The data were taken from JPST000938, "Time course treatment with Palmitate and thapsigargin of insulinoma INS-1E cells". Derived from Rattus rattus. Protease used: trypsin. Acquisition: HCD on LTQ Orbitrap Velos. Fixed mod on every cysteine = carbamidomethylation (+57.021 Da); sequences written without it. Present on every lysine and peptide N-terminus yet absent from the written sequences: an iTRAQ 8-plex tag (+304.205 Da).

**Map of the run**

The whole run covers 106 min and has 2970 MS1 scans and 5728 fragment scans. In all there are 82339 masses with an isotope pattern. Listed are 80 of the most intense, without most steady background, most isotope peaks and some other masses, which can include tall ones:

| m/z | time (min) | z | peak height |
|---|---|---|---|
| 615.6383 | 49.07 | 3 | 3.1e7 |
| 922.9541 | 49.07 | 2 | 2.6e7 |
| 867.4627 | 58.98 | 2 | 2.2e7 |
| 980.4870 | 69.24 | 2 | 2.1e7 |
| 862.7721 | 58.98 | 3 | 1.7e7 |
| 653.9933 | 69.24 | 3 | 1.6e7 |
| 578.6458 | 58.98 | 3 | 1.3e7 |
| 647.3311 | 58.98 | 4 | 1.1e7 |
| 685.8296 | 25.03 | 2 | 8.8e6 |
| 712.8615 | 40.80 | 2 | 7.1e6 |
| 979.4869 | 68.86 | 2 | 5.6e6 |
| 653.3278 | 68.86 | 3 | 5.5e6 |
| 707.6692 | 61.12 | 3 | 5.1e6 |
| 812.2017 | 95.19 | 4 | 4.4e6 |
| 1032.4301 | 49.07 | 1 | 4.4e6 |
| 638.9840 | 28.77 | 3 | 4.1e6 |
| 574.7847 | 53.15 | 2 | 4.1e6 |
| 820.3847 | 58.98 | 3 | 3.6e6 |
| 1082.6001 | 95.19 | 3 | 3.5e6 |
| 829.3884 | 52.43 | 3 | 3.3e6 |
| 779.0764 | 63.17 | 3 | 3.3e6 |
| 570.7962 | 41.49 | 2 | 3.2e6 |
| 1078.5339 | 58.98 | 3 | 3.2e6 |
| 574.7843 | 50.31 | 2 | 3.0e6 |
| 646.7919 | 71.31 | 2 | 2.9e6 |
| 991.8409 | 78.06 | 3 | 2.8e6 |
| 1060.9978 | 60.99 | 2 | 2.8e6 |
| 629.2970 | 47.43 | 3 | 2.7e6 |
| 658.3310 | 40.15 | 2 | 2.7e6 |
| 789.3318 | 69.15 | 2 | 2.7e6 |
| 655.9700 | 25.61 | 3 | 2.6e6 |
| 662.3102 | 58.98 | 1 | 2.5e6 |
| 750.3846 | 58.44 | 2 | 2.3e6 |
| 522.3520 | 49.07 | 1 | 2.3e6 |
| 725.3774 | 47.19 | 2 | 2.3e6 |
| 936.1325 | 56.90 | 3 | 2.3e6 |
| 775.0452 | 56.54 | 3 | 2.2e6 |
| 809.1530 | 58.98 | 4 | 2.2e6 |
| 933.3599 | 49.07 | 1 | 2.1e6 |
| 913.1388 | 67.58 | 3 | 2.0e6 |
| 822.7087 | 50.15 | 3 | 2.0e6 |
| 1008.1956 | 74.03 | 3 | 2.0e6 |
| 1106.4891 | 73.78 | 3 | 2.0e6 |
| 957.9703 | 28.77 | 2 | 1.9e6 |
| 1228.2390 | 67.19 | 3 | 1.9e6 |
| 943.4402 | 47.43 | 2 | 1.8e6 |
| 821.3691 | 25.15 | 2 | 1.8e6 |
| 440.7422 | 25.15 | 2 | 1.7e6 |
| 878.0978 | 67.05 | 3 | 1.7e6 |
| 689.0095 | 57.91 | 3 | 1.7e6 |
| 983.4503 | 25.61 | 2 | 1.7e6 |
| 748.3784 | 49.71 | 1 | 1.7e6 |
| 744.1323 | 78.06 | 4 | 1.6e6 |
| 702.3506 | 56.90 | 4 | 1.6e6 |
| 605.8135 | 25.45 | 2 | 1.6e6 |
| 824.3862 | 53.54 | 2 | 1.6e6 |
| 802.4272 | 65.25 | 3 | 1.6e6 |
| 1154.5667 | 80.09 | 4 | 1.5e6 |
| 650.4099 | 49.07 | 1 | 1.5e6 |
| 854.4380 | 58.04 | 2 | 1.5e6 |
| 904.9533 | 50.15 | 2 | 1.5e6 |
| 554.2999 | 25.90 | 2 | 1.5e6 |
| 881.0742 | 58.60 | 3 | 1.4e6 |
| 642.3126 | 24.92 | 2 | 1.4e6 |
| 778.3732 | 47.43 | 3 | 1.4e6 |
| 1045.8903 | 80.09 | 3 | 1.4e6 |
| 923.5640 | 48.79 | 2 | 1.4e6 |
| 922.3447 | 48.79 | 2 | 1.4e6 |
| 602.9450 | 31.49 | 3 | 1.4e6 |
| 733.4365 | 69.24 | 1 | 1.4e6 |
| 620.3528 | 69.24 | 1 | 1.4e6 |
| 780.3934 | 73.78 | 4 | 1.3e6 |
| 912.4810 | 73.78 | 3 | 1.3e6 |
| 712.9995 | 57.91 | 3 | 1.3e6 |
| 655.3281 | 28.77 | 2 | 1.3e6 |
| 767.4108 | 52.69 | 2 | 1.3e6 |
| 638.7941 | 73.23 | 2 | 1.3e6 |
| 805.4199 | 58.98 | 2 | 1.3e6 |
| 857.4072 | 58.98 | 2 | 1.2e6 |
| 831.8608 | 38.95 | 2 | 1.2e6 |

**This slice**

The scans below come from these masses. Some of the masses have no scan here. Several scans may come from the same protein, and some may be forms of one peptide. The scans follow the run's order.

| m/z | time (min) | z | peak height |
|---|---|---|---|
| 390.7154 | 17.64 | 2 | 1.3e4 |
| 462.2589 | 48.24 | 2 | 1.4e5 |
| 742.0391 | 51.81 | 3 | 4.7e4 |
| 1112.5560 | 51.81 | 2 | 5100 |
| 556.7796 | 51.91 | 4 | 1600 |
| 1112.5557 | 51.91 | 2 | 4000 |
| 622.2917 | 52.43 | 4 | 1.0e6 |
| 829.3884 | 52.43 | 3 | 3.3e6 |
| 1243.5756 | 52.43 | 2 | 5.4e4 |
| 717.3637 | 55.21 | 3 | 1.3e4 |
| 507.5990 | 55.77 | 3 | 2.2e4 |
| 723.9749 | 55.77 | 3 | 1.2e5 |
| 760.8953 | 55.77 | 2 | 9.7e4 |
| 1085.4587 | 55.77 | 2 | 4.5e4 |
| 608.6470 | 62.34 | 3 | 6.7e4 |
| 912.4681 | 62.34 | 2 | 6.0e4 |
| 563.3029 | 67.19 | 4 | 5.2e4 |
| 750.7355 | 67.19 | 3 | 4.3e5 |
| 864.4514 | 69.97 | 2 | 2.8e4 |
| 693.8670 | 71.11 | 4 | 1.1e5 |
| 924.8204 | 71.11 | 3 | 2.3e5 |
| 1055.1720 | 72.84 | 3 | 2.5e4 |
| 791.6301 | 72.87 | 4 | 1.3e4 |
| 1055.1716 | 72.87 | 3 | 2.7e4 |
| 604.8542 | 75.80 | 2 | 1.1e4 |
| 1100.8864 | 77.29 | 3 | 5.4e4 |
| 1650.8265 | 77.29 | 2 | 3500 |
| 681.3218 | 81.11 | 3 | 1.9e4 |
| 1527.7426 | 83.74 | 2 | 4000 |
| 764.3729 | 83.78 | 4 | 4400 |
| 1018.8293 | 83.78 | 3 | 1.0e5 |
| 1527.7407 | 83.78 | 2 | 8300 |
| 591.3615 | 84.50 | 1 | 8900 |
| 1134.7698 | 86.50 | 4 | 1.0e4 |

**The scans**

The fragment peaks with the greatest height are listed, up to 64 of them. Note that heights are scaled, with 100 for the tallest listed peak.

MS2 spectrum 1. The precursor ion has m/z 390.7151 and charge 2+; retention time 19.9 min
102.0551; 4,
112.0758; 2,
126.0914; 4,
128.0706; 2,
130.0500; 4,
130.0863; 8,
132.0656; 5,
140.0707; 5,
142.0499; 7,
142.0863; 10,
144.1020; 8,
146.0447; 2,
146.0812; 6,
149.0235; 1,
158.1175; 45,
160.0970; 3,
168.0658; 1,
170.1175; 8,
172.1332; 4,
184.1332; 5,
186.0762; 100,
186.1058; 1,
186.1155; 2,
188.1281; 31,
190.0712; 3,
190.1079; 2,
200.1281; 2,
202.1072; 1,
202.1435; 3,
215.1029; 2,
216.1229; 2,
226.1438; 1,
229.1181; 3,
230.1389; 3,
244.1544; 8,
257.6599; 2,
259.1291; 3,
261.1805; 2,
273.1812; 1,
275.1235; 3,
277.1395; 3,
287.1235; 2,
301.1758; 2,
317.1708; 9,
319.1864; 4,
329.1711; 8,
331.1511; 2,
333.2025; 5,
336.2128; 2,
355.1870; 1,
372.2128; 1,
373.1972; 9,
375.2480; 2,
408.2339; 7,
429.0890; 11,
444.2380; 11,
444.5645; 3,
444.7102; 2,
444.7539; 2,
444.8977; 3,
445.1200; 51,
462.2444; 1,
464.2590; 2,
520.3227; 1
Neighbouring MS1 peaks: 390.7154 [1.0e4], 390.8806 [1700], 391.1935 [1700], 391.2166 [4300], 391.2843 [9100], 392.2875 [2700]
Leading candidate: no reliable match

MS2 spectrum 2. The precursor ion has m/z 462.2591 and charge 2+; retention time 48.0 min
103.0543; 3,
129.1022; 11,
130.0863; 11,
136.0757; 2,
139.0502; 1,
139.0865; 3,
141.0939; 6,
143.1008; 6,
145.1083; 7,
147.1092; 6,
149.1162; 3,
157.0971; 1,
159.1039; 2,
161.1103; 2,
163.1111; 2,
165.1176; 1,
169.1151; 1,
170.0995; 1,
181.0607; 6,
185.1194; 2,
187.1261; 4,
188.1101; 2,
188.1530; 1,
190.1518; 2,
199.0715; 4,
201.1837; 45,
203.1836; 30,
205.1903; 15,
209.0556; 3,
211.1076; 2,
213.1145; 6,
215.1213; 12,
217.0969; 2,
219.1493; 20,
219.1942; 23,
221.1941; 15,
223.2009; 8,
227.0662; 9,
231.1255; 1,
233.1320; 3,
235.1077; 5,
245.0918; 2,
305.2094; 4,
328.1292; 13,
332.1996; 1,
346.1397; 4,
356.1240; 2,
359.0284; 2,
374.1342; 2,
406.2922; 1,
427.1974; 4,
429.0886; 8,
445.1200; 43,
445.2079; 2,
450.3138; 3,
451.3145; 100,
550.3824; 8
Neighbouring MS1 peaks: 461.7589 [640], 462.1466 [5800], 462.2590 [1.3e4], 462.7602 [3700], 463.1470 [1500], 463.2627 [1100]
Leading candidate: none found

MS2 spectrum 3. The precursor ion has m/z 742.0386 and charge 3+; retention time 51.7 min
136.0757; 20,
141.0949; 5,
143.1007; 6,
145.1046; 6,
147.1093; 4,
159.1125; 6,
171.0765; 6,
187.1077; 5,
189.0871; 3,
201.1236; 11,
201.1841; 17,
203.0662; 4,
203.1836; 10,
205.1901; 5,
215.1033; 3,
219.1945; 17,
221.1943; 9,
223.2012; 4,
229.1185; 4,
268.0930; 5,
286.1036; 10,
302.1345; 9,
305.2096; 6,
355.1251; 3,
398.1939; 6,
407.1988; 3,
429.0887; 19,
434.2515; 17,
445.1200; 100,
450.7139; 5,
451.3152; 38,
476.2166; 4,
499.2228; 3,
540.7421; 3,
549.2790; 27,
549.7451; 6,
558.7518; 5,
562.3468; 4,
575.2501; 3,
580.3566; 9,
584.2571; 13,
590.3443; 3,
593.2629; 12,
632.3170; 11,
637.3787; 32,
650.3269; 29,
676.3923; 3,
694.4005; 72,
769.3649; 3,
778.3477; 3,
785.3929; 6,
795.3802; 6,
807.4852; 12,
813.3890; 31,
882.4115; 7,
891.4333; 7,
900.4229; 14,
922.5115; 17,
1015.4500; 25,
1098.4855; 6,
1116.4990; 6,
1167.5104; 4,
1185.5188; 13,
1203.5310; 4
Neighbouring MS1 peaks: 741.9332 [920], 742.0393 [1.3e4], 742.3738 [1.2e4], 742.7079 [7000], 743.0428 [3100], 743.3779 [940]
Leading candidate: EDTYSDTSVDLGGEK - 99%
From: Nuclear pore complex protein Nup133 (Nup133, D3Z8B2, Rattus norvegicus)
Peak labels:
136.0757 → immonium Y
159.1125 → int. SV-CO
171.0765 → int. TS-H2O
187.1077 → int. SV
189.0871 → int. TS
201.1236 → int. DL-CO
203.0662 → int. SD
215.1033 → int. VD
229.1185 → int. DL
302.1345 → int. SVD
305.2096 → tag ion
434.2515 → b1
451.3152 → y1
549.2790 → b2
562.3468 → y2-H2O
580.3566 → y2
632.3170 → b3-H2O
637.3787 → y3
650.3269 → b3
676.3923 → y4-H2O
694.4005 → y4
785.3929 → a4
795.3802 → b4-H2O
807.4852 → y5
813.3890 → b4
882.4115 → b5-H2O
900.4229 → b5
922.5115 → y6
1015.4500 → b6
1098.4855 → b7-H2O
1116.4990 → b7
1185.5188 → b8-H2O
1203.5310 → b8

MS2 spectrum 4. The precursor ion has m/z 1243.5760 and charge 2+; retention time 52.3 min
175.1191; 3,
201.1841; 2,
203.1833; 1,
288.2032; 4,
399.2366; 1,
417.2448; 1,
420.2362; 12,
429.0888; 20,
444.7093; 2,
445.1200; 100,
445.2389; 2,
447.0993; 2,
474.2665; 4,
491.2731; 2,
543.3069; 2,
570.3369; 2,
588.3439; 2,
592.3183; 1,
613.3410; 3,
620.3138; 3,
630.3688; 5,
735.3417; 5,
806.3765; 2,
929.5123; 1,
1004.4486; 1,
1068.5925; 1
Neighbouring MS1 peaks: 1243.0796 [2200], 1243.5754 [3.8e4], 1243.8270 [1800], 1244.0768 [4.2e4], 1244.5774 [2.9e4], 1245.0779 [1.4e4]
Leading candidate: DAEDAM[+15.9949]DAM[+15.9949]DGAVLDGRELR - 99%
From: Serine/arginine-rich splicing factor 2 (Srsf2, Q6PDU1, Rattus norvegicus)
Peak labels:
175.1191 → y1
288.2032 → y2
399.2366 → y3-H2O
417.2448 → y3
420.2362 → b1
491.2731 → b2
543.3069 → y10++
592.3183 → a3
613.3410 → y5-NH3
620.3138 → b3
630.3688 → y5
735.3417 → b4
806.3765 → b5
1004.4486 → b7-CH4SO
1068.5925 → y10-NH3

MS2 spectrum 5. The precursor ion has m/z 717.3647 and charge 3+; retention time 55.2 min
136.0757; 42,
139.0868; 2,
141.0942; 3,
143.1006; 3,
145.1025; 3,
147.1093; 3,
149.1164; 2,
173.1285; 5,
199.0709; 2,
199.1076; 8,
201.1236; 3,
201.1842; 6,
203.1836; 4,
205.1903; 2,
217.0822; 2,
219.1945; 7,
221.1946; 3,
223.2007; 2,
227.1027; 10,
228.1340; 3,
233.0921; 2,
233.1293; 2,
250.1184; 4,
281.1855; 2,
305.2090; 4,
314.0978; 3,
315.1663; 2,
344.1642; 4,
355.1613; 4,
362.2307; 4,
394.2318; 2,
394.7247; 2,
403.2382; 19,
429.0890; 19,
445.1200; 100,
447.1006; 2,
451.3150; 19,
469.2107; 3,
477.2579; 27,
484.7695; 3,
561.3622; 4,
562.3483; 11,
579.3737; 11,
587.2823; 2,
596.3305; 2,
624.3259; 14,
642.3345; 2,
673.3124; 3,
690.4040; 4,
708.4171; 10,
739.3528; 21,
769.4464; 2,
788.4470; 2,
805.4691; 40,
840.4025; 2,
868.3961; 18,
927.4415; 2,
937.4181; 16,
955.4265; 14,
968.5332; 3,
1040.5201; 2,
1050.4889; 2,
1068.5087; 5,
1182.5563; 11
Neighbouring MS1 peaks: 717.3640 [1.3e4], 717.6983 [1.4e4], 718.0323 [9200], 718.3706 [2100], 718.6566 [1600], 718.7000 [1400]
Leading candidate: GDFDESLNYPEQK - 99%
From: Vacuolar protein sorting-associated protein 29 (Vps29, B2RZ78, Rattus norvegicus)
Peak labels:
136.0757 → immonium Y
173.1285 → int. SL-CO
199.0709 → int. ES-H2O
199.1076 → int. PE-CO
201.1236 → int. SL
217.0822 → int. ES
227.1027 → int. PE
228.1340 → int. LN
305.2090 → tag ion
315.1663 → int. SLN
355.1613 → int. PEQ
362.2307 → b1
394.2318 → y4-H2O++
394.7247 → y4-NH3++
403.2382 → y4++
451.3150 → y1
477.2579 → b2
484.7695 → y5++
561.3622 → y2-H2O
562.3483 → y2-NH3
579.3737 → y2
596.3305 → a3
624.3259 → b3
690.4040 → y3-H2O
708.4171 → y3
739.3528 → b4
788.4470 → y4-NH3
805.4691 → y4
840.4025 → a5
868.3961 → b5
927.4415 → a6
937.4181 → b6-H2O
955.4265 → b6
968.5332 → y5
1040.5201 → a7
1068.5087 → b7
1182.5563 → b8

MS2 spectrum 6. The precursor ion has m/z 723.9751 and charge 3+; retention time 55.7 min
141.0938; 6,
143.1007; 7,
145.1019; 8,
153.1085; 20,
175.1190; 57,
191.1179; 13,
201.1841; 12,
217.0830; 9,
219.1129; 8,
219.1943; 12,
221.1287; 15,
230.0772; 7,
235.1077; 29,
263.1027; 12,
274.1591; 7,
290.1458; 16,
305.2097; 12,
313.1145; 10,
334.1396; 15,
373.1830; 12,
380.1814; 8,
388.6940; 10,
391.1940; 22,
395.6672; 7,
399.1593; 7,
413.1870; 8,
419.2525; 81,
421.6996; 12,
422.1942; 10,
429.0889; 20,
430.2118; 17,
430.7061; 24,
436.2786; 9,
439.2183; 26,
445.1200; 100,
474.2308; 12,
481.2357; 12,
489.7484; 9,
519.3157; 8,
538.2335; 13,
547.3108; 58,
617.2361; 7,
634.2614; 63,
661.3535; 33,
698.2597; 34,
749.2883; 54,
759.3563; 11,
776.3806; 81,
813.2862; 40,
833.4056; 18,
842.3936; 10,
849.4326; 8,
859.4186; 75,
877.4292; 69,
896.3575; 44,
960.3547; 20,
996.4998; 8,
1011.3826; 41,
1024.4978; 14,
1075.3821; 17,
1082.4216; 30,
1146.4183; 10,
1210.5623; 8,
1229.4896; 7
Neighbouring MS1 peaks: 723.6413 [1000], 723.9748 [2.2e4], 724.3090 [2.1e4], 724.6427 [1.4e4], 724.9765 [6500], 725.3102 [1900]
Leading candidate: NQNDTFADFDCM[+15.9949]TDR - 99%
From: Family with sequence similarity 135, member A (Fam135a, A0A8I5ZQV8, Rattus norvegicus)
Peak labels:
175.1190 → y1
191.1179 → int. FA-CO
217.0830 → int. DT
219.1129 → int. FA
230.0772 → int. ND
235.1077 → int. DF-CO
263.1027 → int. DF
290.1458 → y2
305.2097 → tag ion
334.1396 → int. FAD
373.1830 → y3-H2O
391.1940 → y3
419.2525 → b1
474.2308 → y4-CH4SO
519.3157 → a2
538.2335 → y4
547.3108 → b2
634.2614 → y5-CH4SO
661.3535 → b3
698.2597 → y5
749.2883 → y6-CH4SO
759.3563 → b4-NH3
776.3806 → b4
813.2862 → y6
849.4326 → a5
859.4186 → b5-H2O
877.4292 → b5
896.3575 → y7-CH4SO
960.3547 → y7
996.4998 → a6
1011.3826 → y8-CH4SO
1024.4978 → b6
1075.3821 → y8
1082.4216 → y9-CH4SO
1146.4183 → y9
1210.5623 → b8
1229.4896 → y10-CH4SO

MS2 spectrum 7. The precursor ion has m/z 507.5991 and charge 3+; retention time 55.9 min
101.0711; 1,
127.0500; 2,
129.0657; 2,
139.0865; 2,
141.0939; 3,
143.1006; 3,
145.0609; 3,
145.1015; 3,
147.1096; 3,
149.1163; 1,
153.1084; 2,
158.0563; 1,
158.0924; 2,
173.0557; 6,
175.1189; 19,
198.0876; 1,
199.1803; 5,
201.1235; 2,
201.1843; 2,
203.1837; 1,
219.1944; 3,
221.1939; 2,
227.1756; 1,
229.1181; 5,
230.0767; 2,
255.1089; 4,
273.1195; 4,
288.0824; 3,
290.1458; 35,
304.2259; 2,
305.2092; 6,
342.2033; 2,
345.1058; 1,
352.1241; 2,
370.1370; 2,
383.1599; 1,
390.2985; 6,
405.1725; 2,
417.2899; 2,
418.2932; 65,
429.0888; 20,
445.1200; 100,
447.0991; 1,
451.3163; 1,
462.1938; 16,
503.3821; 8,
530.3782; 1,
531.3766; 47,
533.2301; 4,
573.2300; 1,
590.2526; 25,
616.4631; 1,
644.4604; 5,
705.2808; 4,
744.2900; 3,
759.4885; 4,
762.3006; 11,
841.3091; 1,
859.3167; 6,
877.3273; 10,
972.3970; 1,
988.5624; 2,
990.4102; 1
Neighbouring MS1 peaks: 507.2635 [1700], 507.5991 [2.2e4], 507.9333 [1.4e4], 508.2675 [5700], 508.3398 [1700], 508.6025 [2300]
Leading candidate: LLIDGDGAGDDR - 99%
From: THO complex subunit 7 (Thoc7, A0A8I6ABD9, Rattus norvegicus)
Peak labels:
101.0711 → int. GA-CO
129.0657 → int. GA
145.0609 → int. DG-CO
158.0924 → y1-NH3
173.0557 → int. DG
175.1189 → y1
199.1803 → int. LI-CO
201.1235 → int. ID-CO
227.1756 → int. LI
229.1181 → int. ID
230.0767 → int. GDG
273.1195 → y2-NH3
288.0824 → int. DGD
290.1458 → y2
305.2092 → tag ion
342.2033 → int. LID
345.1058 → int. DGDG
390.2985 → a1
405.1725 → y3
418.2932 → b1
462.1938 → y4
503.3821 → a2
531.3766 → b2
533.2301 → y5
573.2300 → y6-NH3
590.2526 → y6
616.4631 → a3
644.4604 → b3
705.2808 → y7
744.2900 → y8-H2O
759.4885 → b4
762.3006 → y8
859.3167 → y9-H2O
877.3273 → y9
972.3970 → y10-H2O
988.5624 → b7
990.4102 → y10

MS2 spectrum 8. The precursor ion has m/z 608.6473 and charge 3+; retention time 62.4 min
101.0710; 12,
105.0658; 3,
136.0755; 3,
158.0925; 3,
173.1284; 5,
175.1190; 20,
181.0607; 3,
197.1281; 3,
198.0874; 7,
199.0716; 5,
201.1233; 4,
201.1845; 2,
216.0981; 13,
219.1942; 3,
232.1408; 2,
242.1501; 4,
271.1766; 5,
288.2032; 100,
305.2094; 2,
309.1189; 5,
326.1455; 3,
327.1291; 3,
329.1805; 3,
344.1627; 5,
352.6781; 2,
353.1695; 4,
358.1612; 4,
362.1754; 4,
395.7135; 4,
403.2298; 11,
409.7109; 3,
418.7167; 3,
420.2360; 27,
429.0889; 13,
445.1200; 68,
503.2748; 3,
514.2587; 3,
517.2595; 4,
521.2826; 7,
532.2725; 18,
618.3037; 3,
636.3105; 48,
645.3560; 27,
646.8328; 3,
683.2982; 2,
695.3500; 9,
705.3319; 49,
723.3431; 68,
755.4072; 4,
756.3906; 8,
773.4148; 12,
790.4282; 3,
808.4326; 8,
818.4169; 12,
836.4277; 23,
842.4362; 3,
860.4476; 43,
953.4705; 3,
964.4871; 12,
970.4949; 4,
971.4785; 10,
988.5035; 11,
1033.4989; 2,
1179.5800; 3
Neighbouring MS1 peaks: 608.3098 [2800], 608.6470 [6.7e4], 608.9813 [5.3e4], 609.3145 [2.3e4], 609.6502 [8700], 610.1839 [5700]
Leading candidate: DTDSLQSQIEDIR - 99%
From: Microtubule-actin cross-linking factor 1 (Macf1, D3ZHV2, Rattus norvegicus)
Peak labels:
101.0710 → immonium Q
158.0925 → y1-NH3
173.1284 → int. SL-CO
175.1190 → y1
198.0874 → int. QS-H2O
201.1233 → int. SL
216.0981 → int. QS
242.1501 → int. LQ
271.1766 → y2-NH3
288.2032 → y2
305.2094 → tag ion
329.1805 → int. SLQ
358.1612 → int. IED
403.2298 → y3
420.2360 → b1
503.2748 → b2-H2O
514.2587 → y4-H2O
521.2826 → b2
532.2725 → y4
618.3037 → b3-H2O
636.3105 → b3
645.3560 → y5
695.3500 → a4
705.3319 → b4-H2O
723.3431 → b4
755.4072 → y6-H2O
756.3906 → y6-NH3
773.4148 → y6
808.4326 → a5
818.4169 → b5-H2O
836.4277 → b5
842.4362 → y7-H2O
860.4476 → y7
964.4871 → b6
970.4949 → y8-H2O
971.4785 → y8-NH3
988.5035 → y8
1179.5800 → b8

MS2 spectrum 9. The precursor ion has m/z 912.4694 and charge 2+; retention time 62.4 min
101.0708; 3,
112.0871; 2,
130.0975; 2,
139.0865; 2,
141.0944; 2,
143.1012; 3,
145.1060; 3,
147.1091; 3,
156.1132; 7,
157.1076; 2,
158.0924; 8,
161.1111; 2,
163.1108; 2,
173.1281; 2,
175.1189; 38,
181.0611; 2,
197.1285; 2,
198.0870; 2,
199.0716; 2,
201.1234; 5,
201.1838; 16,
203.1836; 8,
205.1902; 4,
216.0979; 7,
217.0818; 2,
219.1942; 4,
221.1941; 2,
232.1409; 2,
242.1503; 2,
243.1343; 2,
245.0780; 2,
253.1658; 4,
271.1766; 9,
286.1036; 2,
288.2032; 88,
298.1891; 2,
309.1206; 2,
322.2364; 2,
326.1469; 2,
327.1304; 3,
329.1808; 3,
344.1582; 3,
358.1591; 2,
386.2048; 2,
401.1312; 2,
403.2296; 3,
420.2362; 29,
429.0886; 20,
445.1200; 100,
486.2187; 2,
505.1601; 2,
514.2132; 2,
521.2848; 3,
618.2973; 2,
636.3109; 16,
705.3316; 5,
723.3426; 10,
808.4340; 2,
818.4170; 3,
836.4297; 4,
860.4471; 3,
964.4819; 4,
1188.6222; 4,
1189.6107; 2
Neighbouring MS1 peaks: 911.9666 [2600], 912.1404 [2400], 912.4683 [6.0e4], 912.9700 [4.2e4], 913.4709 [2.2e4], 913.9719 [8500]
Same neutral mass as scan 8, at another charge and at about the same time. Recurring here: that scan's b3, b4, b5, b6, y1, y2, y3 and y7.
Leading candidate: DTDSLQSQIEDIR - 99%
From: Microtubule-actin cross-linking factor 1 (Macf1, D3ZHV2, Rattus norvegicus)
Peak labels:
101.0708 → immonium Q
112.0871 → immonium R-NH3
157.1076 → y1-H2O
158.0924 → y1-NH3
173.1281 → int. SL-CO
175.1189 → y1
198.0870 → int. QS-H2O
199.0716 → int. TD-H2O
201.1234 → int. SL
216.0979 → int. QS
217.0818 → int. TD
242.1503 → int. LQ
243.1343 → int. IE
245.0780 → int. ED
271.1766 → y2-NH3
288.2032 → y2
326.1469 → int. QSQ-H2O
329.1808 → int. SLQ
344.1582 → int. QSQ
358.1591 → int. IED
386.2048 → y3-NH3
403.2296 → y3
420.2362 → b1
486.2187 → int. QIED
521.2848 → b2
618.2973 → b3-H2O
636.3109 → b3
705.3316 → b4-H2O
723.3426 → b4
808.4340 → a5
818.4170 → b5-H2O
836.4297 → b5
860.4471 → y7
964.4819 → b6
1188.6222 → y10
1189.6107 → y10 isotope

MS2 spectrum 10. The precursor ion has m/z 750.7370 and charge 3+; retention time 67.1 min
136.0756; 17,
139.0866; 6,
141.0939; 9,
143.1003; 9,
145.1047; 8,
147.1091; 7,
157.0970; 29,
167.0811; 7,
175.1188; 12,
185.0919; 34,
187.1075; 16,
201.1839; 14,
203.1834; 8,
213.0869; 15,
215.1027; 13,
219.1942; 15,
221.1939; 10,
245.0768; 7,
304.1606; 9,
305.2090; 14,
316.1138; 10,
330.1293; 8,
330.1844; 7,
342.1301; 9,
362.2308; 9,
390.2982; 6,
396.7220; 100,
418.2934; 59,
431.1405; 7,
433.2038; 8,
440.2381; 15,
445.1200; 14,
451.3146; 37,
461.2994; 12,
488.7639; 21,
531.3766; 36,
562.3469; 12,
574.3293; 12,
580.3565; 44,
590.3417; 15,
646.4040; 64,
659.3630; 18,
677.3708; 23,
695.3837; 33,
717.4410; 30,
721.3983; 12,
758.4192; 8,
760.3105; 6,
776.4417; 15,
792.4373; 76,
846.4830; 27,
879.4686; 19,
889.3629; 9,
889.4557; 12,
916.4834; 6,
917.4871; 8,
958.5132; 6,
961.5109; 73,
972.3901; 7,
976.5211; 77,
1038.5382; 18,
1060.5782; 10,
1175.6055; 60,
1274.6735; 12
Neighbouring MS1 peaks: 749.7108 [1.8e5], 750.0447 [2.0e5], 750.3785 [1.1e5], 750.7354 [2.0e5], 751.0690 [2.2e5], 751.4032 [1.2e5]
Leading candidate: LLDAEDVDVPSPDEK - 99%
From: Microtubule-actin cross-linking factor 1 (Macf1, D3ZHV2, Rattus norvegicus)
Peak labels:
157.0970 → int. PS-CO
167.0811 → int. PS-H2O
185.0919 → int. PS
187.1075 → int. DV-CO
213.0869 → int. PD
215.1027 → int. DV
245.0768 → int. ED
305.2090 → tag ion
316.1138 → int. DAE
330.1293 → int. DVD
342.1301 → int. PDE
390.2982 → a1
396.7220 → y4++
418.2934 → b1
431.1405 → int. DAED
440.2381 → y5++
451.3146 → y1
488.7639 → y6++
531.3766 → b2
562.3469 → y2-H2O
580.3565 → y2
646.4040 → b3
677.3708 → y3-H2O
695.3837 → y3
717.4410 → b4
792.4373 → y4
846.4830 → b5
879.4686 → y5
958.5132 → y6-H2O
961.5109 → b6
976.5211 → y6
1060.5782 → b7
1175.6055 → b8
1274.6735 → b9

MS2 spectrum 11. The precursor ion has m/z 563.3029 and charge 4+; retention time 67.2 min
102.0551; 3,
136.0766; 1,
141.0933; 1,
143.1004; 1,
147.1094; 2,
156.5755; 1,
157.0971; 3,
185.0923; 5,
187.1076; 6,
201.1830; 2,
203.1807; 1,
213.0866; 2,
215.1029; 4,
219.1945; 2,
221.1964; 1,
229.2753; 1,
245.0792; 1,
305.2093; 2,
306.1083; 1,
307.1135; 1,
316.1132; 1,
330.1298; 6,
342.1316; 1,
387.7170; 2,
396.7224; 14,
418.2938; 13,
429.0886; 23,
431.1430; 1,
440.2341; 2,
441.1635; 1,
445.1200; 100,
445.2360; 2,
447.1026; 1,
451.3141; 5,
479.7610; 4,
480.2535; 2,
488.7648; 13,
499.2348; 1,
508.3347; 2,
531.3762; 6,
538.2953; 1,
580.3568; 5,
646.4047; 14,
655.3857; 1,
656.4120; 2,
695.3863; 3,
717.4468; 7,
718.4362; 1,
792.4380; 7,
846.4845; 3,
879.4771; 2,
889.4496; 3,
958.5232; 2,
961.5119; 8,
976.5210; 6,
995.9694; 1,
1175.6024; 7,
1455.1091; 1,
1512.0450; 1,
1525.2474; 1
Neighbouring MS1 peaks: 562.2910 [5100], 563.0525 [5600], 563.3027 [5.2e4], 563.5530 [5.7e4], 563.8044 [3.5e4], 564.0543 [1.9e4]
Same neutral mass as scan 10, in a different charge state and at about the same time. Shared peaks include that scan's y2, y3, y4, y4++, y5, y5++, y6 and y6++.
Leading candidate: LLDAEDVDVPSPDEK - 99%
From: Microtubule-actin cross-linking factor 1 (Macf1, D3ZHV2, Rattus norvegicus)
Peak labels:
102.0551 → immonium E
305.2093 → tag ion
316.1132 → int. DAE
330.1298 → int. DVD
342.1316 → int. PDE
387.7170 → y4-H2O++
396.7224 → y4++
418.2938 → b1
431.1430 → int. DAED
440.2341 → y5++
451.3141 → y1
479.7610 → y6-H2O++
480.2535 → y6-NH3++
488.7648 → y6++
531.3762 → b2
538.2953 → y7++
580.3568 → y2
646.4047 → b3
695.3863 → y3
717.4468 → b4
792.4380 → y4
846.4845 → b5
879.4771 → y5
958.5232 → y6-H2O
961.5119 → b6
976.5210 → y6
1175.6024 → b8

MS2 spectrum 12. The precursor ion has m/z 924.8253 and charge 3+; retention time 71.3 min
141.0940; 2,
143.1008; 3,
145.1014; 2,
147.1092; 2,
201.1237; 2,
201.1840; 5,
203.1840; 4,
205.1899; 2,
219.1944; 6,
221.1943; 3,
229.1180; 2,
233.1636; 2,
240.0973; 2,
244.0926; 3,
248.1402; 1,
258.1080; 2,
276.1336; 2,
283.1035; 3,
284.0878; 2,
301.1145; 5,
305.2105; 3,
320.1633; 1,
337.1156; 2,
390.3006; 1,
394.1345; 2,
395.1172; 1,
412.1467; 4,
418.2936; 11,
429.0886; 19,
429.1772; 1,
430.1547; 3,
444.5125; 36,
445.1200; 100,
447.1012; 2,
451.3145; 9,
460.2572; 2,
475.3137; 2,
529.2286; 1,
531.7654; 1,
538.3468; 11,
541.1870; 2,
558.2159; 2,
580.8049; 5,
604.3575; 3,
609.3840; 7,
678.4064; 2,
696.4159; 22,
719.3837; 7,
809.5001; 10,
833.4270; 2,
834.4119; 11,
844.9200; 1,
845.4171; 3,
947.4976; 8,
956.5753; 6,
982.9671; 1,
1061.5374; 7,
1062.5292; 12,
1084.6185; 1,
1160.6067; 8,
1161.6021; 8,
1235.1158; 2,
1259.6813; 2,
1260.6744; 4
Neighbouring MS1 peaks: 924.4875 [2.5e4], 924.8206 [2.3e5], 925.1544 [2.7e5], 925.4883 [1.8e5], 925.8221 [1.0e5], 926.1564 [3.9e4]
Leading candidate: LGEDN[+0.9840]INVVEGNEQFISASK - 95%
From: Serine protease 1 (PRSS1, P00760, Bos taurus), a common contaminant
Peak labels:
283.1035 → int. EGN-H2O
301.1145 → int. EGN
305.2105 → tag ion
390.3006 → a1
418.2936 → b1
429.1772 → int. GNEQ
430.1547 → int. EGNE
451.3145 → y1
475.3137 → b2
538.3468 → y2
604.3575 → b3
609.3840 → y3
678.4064 → y4-H2O
696.4159 → y4
719.3837 → b4
809.5001 → y5
834.4119 → b5
947.4976 → b6
956.5753 → y6
1061.5374 → b7
1084.6185 → y7
1160.6067 → b8
1161.6021 → b8 isotope
1259.6813 → b9

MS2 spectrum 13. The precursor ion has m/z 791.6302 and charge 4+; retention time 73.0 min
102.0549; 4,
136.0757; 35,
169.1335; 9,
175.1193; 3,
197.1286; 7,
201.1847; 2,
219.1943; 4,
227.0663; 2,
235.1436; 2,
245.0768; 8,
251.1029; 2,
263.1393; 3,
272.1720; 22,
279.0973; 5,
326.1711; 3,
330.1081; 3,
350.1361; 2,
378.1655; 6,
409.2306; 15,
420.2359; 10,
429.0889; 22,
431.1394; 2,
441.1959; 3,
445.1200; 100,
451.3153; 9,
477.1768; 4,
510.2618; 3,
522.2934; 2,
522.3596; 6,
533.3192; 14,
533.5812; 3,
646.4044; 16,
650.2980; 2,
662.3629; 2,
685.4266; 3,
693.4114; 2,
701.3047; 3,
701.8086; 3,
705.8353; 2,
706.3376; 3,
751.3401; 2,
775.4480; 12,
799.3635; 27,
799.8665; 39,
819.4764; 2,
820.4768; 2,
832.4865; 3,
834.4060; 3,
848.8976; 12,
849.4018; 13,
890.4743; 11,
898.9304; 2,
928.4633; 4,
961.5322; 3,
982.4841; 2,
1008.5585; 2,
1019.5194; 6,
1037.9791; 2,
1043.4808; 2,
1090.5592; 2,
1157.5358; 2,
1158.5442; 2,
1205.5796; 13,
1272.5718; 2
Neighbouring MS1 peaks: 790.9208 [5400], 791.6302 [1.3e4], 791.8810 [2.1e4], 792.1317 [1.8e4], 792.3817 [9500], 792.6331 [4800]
Leading candidate: DLLEDEADYVVPVEDNDENYIHPR - 99%
From: B-cell linker protein (Blnk, Q4KM52, Rattus norvegicus)
Peak labels:
102.0549 → immonium E
136.0757 → immonium Y
169.1335 → int. VP-CO
175.1193 → y1
197.1286 → int. VP
227.0663 → int. ED-H2O
235.1436 → int. YV-CO
245.0768 → int. ED
251.1029 → int. DY-CO
263.1393 → int. YV
272.1720 → y2
279.0973 → int. DY
326.1711 → int. PVE
350.1361 → int. ADY
378.1655 → int. DYV
409.2306 → y3
420.2359 → b1
431.1394 → int. DEAD
441.1959 → int. PVED
533.3192 → b2
646.4044 → b3
701.3047 → y11++
701.8086 → y11++ isotope
775.4480 → b4
799.3635 → y13++
799.8665 → y13++ isotope
848.8976 → y14++
849.4018 → y14++ isotope
890.4743 → b5
928.4633 → y7
1019.5194 → b6
1043.4808 → y8
1090.5592 → b7
1157.5358 → y9
1158.5442 → y9 isotope
1205.5796 → b8
1272.5718 → y10

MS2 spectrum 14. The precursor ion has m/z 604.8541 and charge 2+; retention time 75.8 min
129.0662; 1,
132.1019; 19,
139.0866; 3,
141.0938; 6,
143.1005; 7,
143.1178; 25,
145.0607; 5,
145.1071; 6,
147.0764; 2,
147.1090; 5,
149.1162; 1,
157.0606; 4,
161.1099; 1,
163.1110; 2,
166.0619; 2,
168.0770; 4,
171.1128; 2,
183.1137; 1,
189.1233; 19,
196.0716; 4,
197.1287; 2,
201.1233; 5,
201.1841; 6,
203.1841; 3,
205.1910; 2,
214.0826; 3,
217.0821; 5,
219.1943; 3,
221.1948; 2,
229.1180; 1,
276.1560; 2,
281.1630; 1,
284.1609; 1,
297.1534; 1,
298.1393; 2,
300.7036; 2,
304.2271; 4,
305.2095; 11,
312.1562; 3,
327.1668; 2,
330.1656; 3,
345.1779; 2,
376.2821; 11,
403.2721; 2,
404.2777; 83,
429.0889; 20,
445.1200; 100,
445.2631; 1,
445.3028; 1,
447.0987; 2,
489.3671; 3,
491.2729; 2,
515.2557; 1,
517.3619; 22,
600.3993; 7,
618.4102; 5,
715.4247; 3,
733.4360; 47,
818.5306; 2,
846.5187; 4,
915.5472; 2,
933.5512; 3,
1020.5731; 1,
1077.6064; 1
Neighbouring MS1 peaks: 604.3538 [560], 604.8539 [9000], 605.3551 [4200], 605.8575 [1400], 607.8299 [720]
Leading candidate: VITDLSSGI - 99%
From: CMP-N-acetylneuraminate-beta-1,4-galactoside alpha-2,3-sialyltransferase (St3gal3, Q02734, Rattus norvegicus)
Peak labels:
132.1019 → y1
145.0607 → int. SG
171.1128 → y2-H2O
183.1137 → int. LS-H2O
189.1233 → y2
201.1233 → int. LS
217.0821 → int. TD
229.1180 → int. DL
276.1560 → y3
305.2095 → tag ion
312.1562 → int. ITD-H2O
330.1656 → int. ITD
345.1779 → y4-H2O
376.2821 → a1
404.2777 → b1
489.3671 → a2
517.3619 → b2
600.3993 → b3-H2O
618.4102 → b3
715.4247 → b4-H2O
733.4360 → b4
818.5306 → a5
846.5187 → b5
915.5472 → b6-H2O
933.5512 → b6
1020.5731 → b7
1077.6064 → b8

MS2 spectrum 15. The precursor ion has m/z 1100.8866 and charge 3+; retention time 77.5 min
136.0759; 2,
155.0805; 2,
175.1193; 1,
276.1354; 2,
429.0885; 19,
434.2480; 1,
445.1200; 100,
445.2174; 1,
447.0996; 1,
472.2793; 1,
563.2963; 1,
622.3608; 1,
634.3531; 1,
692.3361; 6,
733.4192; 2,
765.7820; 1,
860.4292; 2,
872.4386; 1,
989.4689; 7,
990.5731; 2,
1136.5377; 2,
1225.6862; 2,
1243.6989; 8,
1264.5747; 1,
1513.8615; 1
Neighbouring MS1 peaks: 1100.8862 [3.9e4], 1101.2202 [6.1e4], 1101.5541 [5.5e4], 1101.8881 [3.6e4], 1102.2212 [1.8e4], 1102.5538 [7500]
Leading candidate: EEEPAEFQIDDTYSVPGVGTVVSGTTLR - 90%
From: GTP-binding protein 1 (Gtpbp1, D2XV59, Rattus norvegicus)
Peak labels:
136.0759 → immonium Y
175.1193 → y1
434.2480 → b1
472.2793 → y4-H2O
563.2963 → b2
622.3608 → y13++
634.3531 → y6
692.3361 → b3
733.4192 → y7
860.4292 → b5
989.4689 → b6
990.5731 → y10
1136.5377 → b7
1225.6862 → y13-H2O
1243.6989 → y13
1264.5747 → b8

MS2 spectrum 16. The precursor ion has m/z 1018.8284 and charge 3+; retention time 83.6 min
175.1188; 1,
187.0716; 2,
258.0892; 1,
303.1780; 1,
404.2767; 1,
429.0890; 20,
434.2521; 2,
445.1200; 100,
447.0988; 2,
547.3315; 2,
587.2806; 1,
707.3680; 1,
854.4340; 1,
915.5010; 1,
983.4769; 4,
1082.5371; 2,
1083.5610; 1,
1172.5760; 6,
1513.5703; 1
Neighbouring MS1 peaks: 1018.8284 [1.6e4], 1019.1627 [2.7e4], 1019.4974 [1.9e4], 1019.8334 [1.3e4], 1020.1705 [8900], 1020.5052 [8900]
Leading candidate: ELCFEVGEGESLDLPCGLEEAIQR - 90%
From: Peptidyl-prolyl cis-trans isomerase FKBP4 (Fkbp4, Q9QVC8, Rattus norvegicus)
Peak labels:
175.1188 → y1
303.1780 → y2
434.2521 → b1
547.3315 → b2
707.3680 → b3
854.4340 → b4
915.5010 → y8
983.4769 → b5
1082.5371 → b6
1172.5760 → y10

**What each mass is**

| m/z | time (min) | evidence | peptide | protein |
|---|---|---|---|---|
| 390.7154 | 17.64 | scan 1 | unlabelled | - |
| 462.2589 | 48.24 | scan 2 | unlabelled | - |
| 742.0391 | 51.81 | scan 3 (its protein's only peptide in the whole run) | EDTYSDTSVDLGGEK | Nup133 (rests on one peptide) |
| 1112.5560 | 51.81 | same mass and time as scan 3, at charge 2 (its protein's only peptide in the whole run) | EDTYSDTSVDLGGEK | Nup133 (rests on one peptide) |
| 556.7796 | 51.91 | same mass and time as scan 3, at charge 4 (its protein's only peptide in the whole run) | EDTYSDTSVDLGGEK | Nup133 (rests on one peptide) |
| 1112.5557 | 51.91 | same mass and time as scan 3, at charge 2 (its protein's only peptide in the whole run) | EDTYSDTSVDLGGEK | Nup133 (rests on one peptide) |
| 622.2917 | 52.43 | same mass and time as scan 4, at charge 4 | DAEDAM[+15.9949]DAM[+15.9949]DGAVLDGRELR | Srsf2 |
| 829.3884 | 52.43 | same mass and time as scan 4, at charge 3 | DAEDAM[+15.9949]DAM[+15.9949]DGAVLDGRELR | Srsf2 |
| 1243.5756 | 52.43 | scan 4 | DAEDAM[+15.9949]DAM[+15.9949]DGAVLDGRELR | Srsf2 |
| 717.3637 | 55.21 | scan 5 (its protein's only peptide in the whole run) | GDFDESLNYPEQK | Vps29 (rests on one peptide) |
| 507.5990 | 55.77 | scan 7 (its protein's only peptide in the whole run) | LLIDGDGAGDDR | Thoc7 (rests on one peptide) |
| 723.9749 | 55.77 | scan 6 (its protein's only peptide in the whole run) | NQNDTFADFDCM[+15.9949]TDR | Fam135a (rests on one peptide) |
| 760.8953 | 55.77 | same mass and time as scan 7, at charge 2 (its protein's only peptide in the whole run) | LLIDGDGAGDDR | Thoc7 (rests on one peptide) |
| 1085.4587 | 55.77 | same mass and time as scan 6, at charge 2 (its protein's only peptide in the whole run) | NQNDTFADFDCM[+15.9949]TDR | Fam135a (rests on one peptide) |
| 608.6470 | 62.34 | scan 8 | DTDSLQSQIEDIR | Macf1 |
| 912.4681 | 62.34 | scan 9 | DTDSLQSQIEDIR | Macf1 |
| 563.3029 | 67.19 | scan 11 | LLDAEDVDVPSPDEK | Macf1 |
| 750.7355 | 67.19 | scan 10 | LLDAEDVDVPSPDEK | Macf1 |
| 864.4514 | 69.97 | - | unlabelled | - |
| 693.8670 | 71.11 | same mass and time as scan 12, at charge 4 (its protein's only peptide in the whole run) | LGEDN[+0.9840]INVVEGNEQFISASK | PRSS1 of Bos taurus, a contaminant (rests on one peptide) |
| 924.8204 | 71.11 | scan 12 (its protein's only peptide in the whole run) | LGEDN[+0.9840]INVVEGNEQFISASK | PRSS1 of Bos taurus, a contaminant (rests on one peptide) |
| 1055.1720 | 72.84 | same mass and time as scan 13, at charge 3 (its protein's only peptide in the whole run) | DLLEDEADYVVPVEDNDENYIHPR | Blnk (rests on one peptide) |
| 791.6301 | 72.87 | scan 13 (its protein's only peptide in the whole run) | DLLEDEADYVVPVEDNDENYIHPR | Blnk (rests on one peptide) |
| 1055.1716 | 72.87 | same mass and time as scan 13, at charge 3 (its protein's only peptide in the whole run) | DLLEDEADYVVPVEDNDENYIHPR | Blnk (rests on one peptide) |
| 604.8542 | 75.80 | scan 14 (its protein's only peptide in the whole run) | VITDLSSGI | St3gal3 (rests on one peptide) |
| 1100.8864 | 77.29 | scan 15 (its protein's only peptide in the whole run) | EEEPAEFQIDDTYSVPGVGTVVSGTTLR | Gtpbp1 (rests on one peptide) |
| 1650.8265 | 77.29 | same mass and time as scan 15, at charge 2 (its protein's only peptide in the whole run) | EEEPAEFQIDDTYSVPGVGTVVSGTTLR | Gtpbp1 (rests on one peptide) |
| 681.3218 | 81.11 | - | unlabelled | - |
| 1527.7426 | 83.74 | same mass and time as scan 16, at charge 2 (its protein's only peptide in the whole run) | ELCFEVGEGESLDLPCGLEEAIQR | Fkbp4 (rests on one peptide) |
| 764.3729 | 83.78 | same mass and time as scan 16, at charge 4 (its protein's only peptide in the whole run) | ELCFEVGEGESLDLPCGLEEAIQR | Fkbp4 (rests on one peptide) |
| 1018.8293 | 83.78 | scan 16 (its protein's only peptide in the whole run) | ELCFEVGEGESLDLPCGLEEAIQR | Fkbp4 (rests on one peptide) |
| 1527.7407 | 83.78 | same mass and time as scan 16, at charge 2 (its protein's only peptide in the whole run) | ELCFEVGEGESLDLPCGLEEAIQR | Fkbp4 (rests on one peptide) |
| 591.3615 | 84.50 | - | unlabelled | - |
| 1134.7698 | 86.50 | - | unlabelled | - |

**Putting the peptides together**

- Scans 8, 9, 10 and 11: 2 peptides of Microtubule-actin cross-linking factor 1 (Macf1, D3ZHV2, Rattus norvegicus). These scans cover residues 270-284 and 3089-3101 of its 5430 residues.